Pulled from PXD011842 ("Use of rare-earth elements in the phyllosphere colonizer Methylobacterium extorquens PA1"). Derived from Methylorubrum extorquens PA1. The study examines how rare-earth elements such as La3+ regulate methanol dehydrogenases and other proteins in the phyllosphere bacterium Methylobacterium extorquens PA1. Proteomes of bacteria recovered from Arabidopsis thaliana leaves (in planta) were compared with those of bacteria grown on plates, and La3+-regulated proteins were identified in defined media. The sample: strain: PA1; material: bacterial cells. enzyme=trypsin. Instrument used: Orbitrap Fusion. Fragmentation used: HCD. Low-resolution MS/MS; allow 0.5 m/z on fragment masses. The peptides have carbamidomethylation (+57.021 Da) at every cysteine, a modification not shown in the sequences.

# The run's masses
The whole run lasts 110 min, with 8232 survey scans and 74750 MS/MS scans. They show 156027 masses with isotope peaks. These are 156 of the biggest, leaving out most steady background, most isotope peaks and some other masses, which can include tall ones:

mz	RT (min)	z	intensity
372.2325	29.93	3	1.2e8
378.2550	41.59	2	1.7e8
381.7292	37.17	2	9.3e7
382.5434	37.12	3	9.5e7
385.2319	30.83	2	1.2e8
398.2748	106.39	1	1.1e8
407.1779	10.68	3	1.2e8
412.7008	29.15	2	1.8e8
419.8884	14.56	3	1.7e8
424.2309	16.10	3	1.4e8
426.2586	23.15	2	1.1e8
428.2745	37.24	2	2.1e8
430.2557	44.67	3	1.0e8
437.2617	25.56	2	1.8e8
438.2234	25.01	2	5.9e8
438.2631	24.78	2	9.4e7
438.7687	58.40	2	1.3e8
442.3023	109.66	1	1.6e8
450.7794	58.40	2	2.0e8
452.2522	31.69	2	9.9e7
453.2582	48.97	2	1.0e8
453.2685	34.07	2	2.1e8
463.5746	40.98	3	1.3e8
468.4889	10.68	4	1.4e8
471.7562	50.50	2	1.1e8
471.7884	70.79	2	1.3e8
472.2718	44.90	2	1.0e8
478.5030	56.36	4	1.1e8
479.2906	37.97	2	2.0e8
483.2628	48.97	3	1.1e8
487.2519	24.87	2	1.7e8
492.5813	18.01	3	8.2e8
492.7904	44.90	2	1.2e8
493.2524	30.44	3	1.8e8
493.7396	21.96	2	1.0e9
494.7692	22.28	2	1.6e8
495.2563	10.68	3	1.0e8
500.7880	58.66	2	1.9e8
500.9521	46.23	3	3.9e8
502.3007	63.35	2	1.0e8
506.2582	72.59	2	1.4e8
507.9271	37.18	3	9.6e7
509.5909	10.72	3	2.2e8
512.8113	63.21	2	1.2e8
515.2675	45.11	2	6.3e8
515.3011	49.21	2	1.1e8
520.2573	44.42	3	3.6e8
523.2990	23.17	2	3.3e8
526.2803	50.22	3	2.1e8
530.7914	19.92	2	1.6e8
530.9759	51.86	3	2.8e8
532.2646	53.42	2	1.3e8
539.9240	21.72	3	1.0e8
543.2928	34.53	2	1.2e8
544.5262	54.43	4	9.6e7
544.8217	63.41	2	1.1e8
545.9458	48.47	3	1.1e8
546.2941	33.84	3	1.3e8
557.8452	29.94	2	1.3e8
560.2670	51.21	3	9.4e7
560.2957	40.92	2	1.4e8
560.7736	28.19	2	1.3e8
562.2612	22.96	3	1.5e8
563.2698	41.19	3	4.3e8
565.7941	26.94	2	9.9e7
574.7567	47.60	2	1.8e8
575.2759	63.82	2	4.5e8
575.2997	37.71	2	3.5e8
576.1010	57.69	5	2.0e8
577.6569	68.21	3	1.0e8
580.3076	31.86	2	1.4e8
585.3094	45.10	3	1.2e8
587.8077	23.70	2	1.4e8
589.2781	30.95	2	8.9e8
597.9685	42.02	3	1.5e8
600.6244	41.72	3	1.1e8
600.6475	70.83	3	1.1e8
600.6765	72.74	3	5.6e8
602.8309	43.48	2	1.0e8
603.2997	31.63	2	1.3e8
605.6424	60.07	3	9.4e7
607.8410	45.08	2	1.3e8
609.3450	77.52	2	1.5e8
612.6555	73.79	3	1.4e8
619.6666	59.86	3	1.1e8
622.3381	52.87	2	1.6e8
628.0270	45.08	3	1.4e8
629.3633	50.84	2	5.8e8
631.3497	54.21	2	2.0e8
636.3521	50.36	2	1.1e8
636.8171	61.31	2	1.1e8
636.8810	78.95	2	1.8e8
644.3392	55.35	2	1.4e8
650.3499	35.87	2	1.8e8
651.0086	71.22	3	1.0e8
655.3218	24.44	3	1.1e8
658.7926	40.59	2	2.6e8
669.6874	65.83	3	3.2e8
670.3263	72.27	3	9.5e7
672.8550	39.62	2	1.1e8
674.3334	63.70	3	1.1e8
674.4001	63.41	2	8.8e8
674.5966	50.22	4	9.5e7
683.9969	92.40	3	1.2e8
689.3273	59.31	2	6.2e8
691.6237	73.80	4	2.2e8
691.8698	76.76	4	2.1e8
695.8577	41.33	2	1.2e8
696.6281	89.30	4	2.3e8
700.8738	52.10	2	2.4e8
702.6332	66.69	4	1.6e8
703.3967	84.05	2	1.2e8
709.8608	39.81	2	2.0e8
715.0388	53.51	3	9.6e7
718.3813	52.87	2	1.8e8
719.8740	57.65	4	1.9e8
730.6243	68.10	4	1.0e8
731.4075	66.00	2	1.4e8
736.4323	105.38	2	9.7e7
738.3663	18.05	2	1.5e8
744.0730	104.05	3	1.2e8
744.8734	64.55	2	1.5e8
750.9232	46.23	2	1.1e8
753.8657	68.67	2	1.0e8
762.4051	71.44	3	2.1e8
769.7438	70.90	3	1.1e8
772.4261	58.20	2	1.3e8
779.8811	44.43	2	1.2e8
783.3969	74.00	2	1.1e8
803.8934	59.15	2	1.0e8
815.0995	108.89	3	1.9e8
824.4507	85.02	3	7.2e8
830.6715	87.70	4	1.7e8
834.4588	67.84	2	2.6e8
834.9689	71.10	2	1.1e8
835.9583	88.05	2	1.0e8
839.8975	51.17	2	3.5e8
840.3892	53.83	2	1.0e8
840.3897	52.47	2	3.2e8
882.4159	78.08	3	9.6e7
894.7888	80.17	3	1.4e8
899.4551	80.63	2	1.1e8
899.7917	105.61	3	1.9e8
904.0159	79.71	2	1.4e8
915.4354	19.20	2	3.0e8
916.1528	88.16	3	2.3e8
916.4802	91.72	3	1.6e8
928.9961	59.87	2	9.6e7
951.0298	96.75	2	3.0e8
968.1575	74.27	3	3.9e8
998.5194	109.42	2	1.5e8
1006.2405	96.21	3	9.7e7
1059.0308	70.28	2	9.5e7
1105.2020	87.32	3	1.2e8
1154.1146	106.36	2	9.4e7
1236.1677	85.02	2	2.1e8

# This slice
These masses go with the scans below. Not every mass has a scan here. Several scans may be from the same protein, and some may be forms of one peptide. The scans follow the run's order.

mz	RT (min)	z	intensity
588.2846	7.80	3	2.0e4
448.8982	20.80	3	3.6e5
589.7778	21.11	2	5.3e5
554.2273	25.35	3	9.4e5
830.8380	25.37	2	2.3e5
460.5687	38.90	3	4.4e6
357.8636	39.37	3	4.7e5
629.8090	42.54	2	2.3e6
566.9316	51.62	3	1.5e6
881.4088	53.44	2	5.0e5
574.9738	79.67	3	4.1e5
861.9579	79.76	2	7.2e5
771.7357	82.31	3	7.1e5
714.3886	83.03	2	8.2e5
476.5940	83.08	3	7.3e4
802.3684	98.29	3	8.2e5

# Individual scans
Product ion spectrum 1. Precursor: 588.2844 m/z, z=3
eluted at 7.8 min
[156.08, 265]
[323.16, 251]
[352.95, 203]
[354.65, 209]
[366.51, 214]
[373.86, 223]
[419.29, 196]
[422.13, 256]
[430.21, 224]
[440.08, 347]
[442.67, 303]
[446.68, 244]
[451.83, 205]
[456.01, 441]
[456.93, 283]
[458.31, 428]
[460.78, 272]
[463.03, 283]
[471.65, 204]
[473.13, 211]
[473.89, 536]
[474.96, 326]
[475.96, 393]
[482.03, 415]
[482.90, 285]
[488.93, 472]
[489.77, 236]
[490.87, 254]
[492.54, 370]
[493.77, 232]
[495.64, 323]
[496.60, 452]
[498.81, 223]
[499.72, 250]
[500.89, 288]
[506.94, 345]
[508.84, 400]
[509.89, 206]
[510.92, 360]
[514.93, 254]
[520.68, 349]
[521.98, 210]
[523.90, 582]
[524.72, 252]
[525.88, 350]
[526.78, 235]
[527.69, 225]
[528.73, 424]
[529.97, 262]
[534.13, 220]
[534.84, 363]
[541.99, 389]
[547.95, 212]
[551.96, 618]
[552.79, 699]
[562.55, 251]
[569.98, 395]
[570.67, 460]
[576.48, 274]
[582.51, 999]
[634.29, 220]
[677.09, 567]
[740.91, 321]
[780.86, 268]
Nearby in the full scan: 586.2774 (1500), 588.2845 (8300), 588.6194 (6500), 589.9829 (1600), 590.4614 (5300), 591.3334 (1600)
Best match: none found

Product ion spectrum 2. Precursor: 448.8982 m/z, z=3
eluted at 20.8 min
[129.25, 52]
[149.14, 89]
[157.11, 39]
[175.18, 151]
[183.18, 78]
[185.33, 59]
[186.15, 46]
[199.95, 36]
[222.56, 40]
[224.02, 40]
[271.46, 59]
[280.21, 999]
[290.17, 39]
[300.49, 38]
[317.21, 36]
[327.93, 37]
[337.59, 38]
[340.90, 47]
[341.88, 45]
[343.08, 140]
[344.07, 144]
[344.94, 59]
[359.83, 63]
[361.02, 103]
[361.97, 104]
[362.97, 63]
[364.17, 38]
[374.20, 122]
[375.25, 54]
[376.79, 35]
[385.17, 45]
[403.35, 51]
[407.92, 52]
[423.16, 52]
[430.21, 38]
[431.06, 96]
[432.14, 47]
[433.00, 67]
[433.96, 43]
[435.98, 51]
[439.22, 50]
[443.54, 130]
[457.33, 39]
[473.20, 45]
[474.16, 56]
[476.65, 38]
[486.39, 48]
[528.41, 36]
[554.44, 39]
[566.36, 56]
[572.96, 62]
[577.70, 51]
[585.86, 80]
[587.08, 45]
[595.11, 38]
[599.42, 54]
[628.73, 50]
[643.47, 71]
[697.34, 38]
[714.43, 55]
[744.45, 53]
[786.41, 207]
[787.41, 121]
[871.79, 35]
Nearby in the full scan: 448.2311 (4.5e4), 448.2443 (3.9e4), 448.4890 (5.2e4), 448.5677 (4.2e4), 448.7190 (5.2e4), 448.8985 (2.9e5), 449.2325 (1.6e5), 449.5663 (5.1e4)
Best match: RGCPLSDLRDR [0.95]
Protein: Ferric uptake regulation protein (BK022_06500, A0A1S1P7Y8, Methylorubrum extorquens)
Annotated peaks: 129.25: a1; 175.18: y1; 280.21: y4^2; 290.17: y2; 374.20: b3; 486.39: y8^2; 585.86: b10^2 or y10-H2O^2; 786.41: b7; 787.41: b7 13C

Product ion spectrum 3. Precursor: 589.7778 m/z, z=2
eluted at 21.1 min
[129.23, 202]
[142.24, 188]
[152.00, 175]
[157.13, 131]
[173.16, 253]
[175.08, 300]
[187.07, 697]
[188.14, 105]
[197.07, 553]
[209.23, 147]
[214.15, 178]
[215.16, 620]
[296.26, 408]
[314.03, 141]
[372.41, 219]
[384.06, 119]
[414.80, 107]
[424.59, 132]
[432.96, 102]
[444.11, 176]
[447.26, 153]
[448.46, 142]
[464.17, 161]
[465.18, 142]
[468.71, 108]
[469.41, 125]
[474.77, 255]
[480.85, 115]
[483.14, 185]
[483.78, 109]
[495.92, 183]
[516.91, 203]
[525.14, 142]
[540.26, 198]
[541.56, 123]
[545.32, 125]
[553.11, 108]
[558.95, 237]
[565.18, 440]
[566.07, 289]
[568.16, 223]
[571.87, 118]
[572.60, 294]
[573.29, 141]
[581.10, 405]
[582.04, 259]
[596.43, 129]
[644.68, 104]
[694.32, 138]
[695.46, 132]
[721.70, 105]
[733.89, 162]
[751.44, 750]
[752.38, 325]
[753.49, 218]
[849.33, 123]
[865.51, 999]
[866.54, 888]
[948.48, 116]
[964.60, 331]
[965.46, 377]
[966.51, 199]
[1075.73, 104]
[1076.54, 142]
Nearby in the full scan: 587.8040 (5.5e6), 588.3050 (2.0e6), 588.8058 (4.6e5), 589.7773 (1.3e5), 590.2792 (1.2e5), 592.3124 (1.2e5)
Best match: LTVNGETCER [0.99]
Protein: Sulfur carrier protein ThiS (thiS, A0AAX3WJR9, Methylorubrum extorquens)
Annotated peaks: 157.13: y1-H2O; 175.08: y1; 187.07: a2; 197.07: b2-H2O; 215.16: b2; 296.26: b3-H2O; 447.26: y3-NH3; 464.17: y3; 565.18: y4; 581.10: precursor-H2O^2; 596.43: b6-H2O; 694.32: y5; 751.44: y6; 752.38: y6 13C; 865.51: y7; 964.60: y8

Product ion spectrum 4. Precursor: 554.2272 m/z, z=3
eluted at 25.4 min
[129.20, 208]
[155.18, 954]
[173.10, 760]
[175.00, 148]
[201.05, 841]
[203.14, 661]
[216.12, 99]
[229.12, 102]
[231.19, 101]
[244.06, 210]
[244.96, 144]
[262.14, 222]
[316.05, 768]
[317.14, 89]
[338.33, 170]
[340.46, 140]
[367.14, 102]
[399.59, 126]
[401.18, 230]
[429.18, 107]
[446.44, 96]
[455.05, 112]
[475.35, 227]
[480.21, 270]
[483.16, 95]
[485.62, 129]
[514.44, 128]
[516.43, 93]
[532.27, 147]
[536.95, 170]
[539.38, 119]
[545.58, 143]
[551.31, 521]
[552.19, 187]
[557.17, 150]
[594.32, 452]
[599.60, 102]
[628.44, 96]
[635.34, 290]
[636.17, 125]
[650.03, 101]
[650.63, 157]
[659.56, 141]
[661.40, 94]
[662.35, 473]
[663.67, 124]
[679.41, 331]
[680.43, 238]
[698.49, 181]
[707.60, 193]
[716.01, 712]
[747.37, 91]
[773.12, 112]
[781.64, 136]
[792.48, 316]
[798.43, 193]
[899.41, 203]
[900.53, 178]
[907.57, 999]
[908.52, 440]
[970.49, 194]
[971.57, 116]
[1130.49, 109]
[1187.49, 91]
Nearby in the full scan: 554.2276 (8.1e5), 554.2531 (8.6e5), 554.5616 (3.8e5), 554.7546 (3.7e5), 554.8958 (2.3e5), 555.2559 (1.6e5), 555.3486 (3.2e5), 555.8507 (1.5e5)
Best match: VMNEGCATYCHYR [0.99]
Protein: SpoVR family protein (BK022_07625, A0A1S1P955, Methylorubrum extorquens)
Annotated peaks: 173.10: b3^2; 203.14: a2; 231.19: b2; 338.33: y2; 475.35: y3; 635.34: y4; 636.17: y4 13C; 662.35: b11^2; 716.01: y11^2; 781.64: y12^2; 798.43: y5; 899.41: y6; 970.49: y7; 971.57: y7 13C; 1130.49: y8; 1187.49: y9

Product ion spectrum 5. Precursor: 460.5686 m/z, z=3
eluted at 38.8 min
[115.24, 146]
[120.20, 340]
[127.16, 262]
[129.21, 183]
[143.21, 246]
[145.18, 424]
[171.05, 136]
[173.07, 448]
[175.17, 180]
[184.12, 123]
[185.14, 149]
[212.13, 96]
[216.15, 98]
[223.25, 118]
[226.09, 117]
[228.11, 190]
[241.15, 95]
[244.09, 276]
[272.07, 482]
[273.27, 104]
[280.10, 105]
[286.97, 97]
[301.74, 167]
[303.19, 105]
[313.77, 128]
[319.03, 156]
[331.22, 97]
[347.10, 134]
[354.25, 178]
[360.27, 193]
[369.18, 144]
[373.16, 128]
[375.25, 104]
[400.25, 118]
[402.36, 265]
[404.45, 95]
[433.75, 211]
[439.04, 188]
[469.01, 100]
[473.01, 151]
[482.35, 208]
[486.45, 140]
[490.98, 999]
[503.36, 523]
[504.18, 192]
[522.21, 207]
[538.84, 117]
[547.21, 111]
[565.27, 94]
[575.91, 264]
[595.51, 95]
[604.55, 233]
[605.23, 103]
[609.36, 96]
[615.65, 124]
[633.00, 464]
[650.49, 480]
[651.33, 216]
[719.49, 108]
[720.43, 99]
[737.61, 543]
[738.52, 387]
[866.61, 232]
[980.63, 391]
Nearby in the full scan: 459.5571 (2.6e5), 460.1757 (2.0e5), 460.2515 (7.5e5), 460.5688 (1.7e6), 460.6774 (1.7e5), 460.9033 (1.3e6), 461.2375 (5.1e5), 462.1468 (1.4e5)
Best match: no reliable match

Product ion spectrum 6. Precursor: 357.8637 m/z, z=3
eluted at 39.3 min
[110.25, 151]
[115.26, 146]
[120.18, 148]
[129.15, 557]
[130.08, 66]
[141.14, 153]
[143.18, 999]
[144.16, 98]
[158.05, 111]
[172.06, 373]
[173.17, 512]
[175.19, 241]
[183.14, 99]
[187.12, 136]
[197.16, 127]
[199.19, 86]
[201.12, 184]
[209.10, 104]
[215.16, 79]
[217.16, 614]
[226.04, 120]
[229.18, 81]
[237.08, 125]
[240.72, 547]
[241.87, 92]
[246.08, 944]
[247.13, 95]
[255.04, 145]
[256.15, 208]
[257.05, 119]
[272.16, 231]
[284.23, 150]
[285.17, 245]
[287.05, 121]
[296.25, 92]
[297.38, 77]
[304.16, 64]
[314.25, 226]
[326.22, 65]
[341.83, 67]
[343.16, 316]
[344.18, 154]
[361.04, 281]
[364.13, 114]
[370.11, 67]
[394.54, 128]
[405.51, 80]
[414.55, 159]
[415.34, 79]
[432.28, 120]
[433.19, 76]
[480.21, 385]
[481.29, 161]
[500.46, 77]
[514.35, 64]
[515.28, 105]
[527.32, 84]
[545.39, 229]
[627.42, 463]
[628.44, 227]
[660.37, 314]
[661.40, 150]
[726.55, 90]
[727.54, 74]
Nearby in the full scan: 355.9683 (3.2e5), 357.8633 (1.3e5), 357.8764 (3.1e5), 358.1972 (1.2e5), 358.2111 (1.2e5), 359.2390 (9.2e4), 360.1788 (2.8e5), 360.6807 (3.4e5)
Best match: MITVFHAPR [0.99]
Protein: Glutathione S-transferase domain (Mchl_2200, B7KXH3, Methylorubrum extorquens)
Annotated peaks: 120.18: Imm-F; 158.05: y1-NH3; 172.06: y3^2; 175.19: y1; 217.16: a2; 240.72: y4^2; 272.16: y2; 314.25: y5^2 or y8^3; 326.22: y3-NH3; 343.16: y3; 414.55: y7^2; 480.21: y4; 481.29: y4 13C; 627.42: y5; 628.44: y5 13C

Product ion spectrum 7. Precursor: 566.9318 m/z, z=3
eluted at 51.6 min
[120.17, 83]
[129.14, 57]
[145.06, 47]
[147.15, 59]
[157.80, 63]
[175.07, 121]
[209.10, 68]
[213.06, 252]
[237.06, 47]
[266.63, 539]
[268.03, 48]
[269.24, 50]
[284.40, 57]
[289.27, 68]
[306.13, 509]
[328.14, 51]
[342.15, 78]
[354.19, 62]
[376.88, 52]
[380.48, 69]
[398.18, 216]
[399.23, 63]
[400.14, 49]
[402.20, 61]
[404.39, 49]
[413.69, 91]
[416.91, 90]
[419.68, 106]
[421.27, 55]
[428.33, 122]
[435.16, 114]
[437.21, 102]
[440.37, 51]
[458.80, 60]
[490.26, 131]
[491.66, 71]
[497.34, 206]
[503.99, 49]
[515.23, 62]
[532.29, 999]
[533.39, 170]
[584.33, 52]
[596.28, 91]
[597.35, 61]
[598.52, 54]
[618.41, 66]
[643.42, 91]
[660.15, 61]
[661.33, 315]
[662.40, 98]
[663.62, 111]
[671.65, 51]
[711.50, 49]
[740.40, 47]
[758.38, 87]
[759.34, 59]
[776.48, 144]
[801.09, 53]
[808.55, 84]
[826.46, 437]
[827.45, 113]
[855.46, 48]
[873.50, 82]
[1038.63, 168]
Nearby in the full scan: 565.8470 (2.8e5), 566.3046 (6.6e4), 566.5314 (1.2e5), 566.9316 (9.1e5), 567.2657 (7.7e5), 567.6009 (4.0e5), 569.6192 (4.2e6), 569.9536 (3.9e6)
Best match: LFHVVDDPDEPEMR [0.99]
Protein: SpoVR family protein (BK022_07625, A0A1S1P955, Methylorubrum extorquens)
Annotated peaks: 120.17: Imm-F; 175.07: y1; 266.63: y4^2; 306.13: y2; 398.18: b3; 399.23: b3 13C; 413.69: b7^2; 428.33: y7-H2O^2; 435.16: y3; 437.21: y7^2; 497.34: b4; 515.23: y4-NH3; 532.29: y4; 533.39: y4 13C; 584.33: b10^2; 596.28: b5; 661.33: y5; 662.40: y5 13C; 711.50: b6; 758.38: y6-H2O; 776.48: y6; 826.46: b7; 827.45: b7 13C; 873.50: y7; 1038.63: b9

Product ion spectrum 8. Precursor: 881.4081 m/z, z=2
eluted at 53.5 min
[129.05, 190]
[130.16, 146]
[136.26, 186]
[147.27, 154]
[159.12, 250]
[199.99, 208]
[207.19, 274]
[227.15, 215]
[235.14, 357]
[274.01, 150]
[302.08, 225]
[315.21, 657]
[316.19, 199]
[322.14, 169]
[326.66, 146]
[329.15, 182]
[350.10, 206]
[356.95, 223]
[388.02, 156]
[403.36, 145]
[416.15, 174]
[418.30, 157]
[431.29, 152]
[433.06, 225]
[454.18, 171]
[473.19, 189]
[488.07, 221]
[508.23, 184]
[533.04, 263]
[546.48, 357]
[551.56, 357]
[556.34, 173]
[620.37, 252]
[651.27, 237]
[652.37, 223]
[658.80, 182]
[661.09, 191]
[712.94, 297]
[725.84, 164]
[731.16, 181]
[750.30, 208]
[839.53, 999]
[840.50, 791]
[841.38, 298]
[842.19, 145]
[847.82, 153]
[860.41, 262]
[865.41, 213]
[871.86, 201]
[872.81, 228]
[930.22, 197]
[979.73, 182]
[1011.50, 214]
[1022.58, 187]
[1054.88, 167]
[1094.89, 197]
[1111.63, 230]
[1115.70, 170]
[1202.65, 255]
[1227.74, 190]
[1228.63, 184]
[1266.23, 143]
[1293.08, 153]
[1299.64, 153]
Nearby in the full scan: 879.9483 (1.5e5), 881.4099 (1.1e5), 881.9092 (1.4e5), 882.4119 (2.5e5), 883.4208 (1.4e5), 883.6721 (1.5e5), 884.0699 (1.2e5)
Best match: YADWDGSQPAQIDPAK [0.90]
Protein: Phosphomannomutase (KEC54_04665, A0AAX3WJV9, Methylorubrum extorquens)
Annotated peaks: 129.05: y1-H2O; 147.27: y1; 159.12: Imm-W; 207.19: a2; 235.14: b2; 315.21: y3; 322.14: a3; 350.10: b3; 508.23: a4; 556.34: y11^2; 651.27: b5; 839.53: y8; 1111.63: y11

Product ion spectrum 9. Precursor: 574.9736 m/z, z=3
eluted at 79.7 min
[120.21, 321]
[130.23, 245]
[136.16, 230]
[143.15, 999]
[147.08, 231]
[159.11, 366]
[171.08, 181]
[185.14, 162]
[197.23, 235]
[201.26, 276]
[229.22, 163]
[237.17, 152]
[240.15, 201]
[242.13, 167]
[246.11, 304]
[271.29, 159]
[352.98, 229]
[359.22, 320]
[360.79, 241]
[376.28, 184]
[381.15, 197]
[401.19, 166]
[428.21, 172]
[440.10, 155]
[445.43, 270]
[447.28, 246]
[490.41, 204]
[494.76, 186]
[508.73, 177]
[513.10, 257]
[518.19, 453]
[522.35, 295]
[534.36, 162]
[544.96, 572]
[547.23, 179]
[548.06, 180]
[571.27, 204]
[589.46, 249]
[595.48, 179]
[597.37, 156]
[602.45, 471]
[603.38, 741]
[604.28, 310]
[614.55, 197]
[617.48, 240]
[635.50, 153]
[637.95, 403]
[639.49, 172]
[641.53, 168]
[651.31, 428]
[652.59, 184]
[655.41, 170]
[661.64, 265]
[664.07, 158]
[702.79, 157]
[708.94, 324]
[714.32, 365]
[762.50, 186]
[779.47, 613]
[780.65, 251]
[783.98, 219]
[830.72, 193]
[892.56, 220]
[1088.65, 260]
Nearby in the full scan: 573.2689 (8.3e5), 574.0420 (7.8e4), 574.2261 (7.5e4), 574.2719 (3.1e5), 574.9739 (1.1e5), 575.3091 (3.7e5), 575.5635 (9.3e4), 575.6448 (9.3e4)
Best match: AVETYAPVIQEYLAR [0.99]
Protein: Glutathione S-transferase domain (Mchl_2200, B7KXH3, Methylorubrum extorquens)
Annotated peaks: 136.16: Imm-Y; 143.15: a2; 171.08: b2; 246.11: y2; 359.22: y3; 401.19: b4; 522.35: y4; 544.96: y9^2; 651.31: y5; 714.32: b7-H2O; 779.47: y6; 780.65: y6 13C; 892.56: y7; 1088.65: y9

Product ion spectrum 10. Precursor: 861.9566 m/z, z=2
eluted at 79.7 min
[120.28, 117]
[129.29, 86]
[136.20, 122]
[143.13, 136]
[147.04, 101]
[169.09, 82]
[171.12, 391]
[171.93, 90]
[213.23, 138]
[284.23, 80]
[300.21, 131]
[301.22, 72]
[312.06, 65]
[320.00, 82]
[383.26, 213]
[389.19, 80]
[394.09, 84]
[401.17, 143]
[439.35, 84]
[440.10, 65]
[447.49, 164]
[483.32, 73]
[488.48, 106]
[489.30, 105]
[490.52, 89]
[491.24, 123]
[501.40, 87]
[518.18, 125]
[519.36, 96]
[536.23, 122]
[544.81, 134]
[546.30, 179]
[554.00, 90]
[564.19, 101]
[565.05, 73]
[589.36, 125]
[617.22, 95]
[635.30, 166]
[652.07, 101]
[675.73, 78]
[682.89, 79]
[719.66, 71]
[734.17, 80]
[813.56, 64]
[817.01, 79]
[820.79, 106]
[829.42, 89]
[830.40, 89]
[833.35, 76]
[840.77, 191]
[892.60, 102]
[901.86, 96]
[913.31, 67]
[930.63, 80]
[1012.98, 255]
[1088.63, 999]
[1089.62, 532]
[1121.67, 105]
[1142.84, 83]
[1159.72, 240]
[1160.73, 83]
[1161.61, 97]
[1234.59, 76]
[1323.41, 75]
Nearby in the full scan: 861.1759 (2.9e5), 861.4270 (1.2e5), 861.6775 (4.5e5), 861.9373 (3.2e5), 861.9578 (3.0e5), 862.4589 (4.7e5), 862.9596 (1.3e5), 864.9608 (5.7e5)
Same neutral mass as scan 9, at another charge and at about the same time. The peaks in common include scan 9's b2, b4, y7, y9 and y9^2.
Best match: AVETYAPVIQEYLAR [0.90]
Protein: Glutathione S-transferase domain (Mchl_2200, B7KXH3, Methylorubrum extorquens)
Annotated peaks: 136.20: Imm-Y; 143.13: a2; 171.12: b2; 300.21: b3; 383.26: b4-H2O; 401.17: b4; 544.81: y9^2; 546.30: b5-H2O; 564.19: b5; 617.22: b6-H2O; 635.30: b6; 813.56: b8-H2O; 892.60: y7; 1088.63: y9; 1089.62: y9 13C; 1159.72: y10; 1160.73: y10 13C

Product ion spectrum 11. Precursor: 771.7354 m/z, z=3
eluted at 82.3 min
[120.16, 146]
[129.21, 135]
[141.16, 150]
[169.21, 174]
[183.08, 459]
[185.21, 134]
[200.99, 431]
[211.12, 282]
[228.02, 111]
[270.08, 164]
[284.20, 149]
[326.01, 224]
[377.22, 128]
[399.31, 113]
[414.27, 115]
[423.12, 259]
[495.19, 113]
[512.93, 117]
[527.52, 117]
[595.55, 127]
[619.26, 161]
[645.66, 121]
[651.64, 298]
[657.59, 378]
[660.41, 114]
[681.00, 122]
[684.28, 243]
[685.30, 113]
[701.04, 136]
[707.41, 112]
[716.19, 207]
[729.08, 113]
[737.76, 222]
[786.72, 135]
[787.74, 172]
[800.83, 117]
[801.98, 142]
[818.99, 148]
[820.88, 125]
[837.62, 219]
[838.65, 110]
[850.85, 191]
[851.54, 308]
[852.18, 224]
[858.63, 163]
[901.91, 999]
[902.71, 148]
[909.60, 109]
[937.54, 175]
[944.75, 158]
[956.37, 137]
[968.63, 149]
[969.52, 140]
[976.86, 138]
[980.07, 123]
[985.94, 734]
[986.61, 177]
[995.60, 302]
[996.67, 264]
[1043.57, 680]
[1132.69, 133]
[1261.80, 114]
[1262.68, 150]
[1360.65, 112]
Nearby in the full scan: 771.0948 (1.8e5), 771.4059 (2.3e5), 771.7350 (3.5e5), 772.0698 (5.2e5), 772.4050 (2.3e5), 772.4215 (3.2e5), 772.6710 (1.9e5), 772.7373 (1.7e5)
Best match: EVDPATGAVLVEHSASARPIFF [0.99]
Protein: SpoVR family protein (BK022_07625, A0A1S1P955, Methylorubrum extorquens)
Annotated peaks: 120.16: Imm-F; 200.99: a2; 211.12: b2-H2O; 423.12: b4-H2O; 657.59: y19^3; 681.00: y12^2; 737.76: y13^2; 837.62: y7; 838.65: y7 13C; 850.85: y16^2; 901.91: y17^2; 944.75: b19^2; 985.94: y19^2; 995.60: y9; 1132.69: y10; 1261.80: y11; 1360.65: y12

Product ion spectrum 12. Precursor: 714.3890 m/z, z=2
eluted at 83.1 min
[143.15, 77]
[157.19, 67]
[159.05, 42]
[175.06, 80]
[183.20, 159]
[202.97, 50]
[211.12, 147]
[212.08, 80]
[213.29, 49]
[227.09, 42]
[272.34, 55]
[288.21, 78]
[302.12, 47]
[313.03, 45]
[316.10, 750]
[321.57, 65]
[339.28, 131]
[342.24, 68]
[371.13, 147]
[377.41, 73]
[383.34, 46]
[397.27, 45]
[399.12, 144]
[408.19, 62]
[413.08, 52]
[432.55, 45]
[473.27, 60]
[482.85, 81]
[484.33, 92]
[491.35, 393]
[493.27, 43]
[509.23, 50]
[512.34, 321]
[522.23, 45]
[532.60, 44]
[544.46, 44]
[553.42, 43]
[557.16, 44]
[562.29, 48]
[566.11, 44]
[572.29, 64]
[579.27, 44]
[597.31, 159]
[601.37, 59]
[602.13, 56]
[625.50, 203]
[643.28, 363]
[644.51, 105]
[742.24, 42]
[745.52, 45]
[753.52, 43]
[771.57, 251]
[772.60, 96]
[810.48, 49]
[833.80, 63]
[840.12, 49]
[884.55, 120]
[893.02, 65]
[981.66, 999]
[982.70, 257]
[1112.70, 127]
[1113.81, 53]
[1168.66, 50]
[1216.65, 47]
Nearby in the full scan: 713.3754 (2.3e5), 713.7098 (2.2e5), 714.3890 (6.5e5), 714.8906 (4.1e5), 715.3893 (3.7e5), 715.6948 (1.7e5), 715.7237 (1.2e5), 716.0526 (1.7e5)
Best match: SDLMPLQAVLNAR [0.99]
Protein: Ferric uptake regulation protein (BK022_06500, A0A1S1P7Y8, Methylorubrum extorquens)
Annotated peaks: 157.19: y1-H2O; 202.97: b2; 288.21: a3; 316.10: b3; 342.24: y3-H2O; 473.27: y4; 491.35: y9^2; 572.29: y5; 643.28: y6; 771.57: y7; 772.60: y7 13C; 884.55: y8; 981.66: y9; 982.70: y9 13C; 1112.70: y10; 1113.81: y10 13C

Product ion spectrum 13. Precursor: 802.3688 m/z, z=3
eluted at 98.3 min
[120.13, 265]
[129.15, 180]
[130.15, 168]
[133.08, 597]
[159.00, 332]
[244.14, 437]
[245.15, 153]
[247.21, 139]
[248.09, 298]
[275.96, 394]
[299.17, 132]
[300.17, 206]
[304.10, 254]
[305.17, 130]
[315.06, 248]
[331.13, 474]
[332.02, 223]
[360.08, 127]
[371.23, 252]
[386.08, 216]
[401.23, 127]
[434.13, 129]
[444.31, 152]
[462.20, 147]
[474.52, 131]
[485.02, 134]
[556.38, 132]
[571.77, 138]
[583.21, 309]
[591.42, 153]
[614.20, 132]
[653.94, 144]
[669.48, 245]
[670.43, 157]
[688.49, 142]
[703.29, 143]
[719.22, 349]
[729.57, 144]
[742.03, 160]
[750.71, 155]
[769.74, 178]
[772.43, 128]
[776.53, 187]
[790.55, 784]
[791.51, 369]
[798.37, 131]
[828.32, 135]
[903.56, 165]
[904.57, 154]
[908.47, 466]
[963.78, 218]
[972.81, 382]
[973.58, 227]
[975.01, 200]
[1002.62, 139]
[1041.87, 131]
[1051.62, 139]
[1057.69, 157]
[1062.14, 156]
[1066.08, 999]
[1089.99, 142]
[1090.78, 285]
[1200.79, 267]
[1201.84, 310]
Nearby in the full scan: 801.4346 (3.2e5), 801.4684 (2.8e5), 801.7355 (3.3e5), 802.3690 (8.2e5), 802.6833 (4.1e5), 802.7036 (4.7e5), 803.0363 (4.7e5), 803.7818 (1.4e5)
Best match: DCWENYRDESFIAQFLSPK [0.99]
Protein: SpoVR family protein (BK022_07625, A0A1S1P955, Methylorubrum extorquens)
Annotated peaks: 120.13: Imm-F; 159.00: Imm-W; 244.14: y2; 248.09: a2; 275.96: b2; 331.13: y3; 434.13: a3; 444.31: y4; 462.20: b3; 591.42: y5; 719.22: y6; 790.55: y7; 791.51: y7 13C; 903.56: y8

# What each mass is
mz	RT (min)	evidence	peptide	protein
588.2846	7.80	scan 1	unknown	-
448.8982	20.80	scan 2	RGCPLSDLRDR	Ferric uptake regulation protein (A0A1S1P7Y8)
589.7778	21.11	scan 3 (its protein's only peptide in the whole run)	LTVNGETCER	thiS (rests on one peptide)
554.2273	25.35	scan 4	VMNEGCATYCHYR	SpoVR family protein (A0A1S1P955)
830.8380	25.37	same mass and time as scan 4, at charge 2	VMNEGCATYCHYR	SpoVR family protein (A0A1S1P955)
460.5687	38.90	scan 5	unknown	-
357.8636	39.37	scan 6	MITVFHAPR	Glutathione S-transferase domain (B7KXH3)
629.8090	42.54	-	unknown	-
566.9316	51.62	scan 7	LFHVVDDPDEPEMR	SpoVR family protein (A0A1S1P955)
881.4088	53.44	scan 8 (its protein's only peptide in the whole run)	YADWDGSQPAQIDPAK	Phosphomannomutase (A0AAX3WJV9) (rests on one peptide)
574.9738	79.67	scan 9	AVETYAPVIQEYLAR	Glutathione S-transferase domain (B7KXH3)
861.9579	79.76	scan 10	AVETYAPVIQEYLAR	Glutathione S-transferase domain (B7KXH3)
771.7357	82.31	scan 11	EVDPATGAVLVEHSASARPIFF	SpoVR family protein (A0A1S1P955)
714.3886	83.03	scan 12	SDLMPLQAVLNAR	Ferric uptake regulation protein (A0A1S1P7Y8)
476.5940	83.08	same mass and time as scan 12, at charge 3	SDLMPLQAVLNAR	Ferric uptake regulation protein (A0A1S1P7Y8)
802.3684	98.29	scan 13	DCWENYRDESFIAQFLSPK	SpoVR family protein (A0A1S1P955)

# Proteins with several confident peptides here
- Scans 2 and 12: 2 peptides of Ferric uptake regulation protein (BK022_06500, A0A1S1P7Y8, Methylorubrum extorquens). These scans cover residues 2-14 and 25-35 of its 166 residues.
- Scans 4, 7, 11 and 13: 4 peptides of SpoVR family protein (BK022_07625, A0A1S1P955, Methylorubrum extorquens). These scans cover residues 290-302, 385-403, 410-423 and 502-523 of its 523 residues.
- Scans 6, 9 and 10: 2 peptides of Glutathione S-transferase domain (Mchl_2200, B7KXH3, Methylorubrum extorquens). These scans cover residues 1-9 and 175-189 of its 202 residues.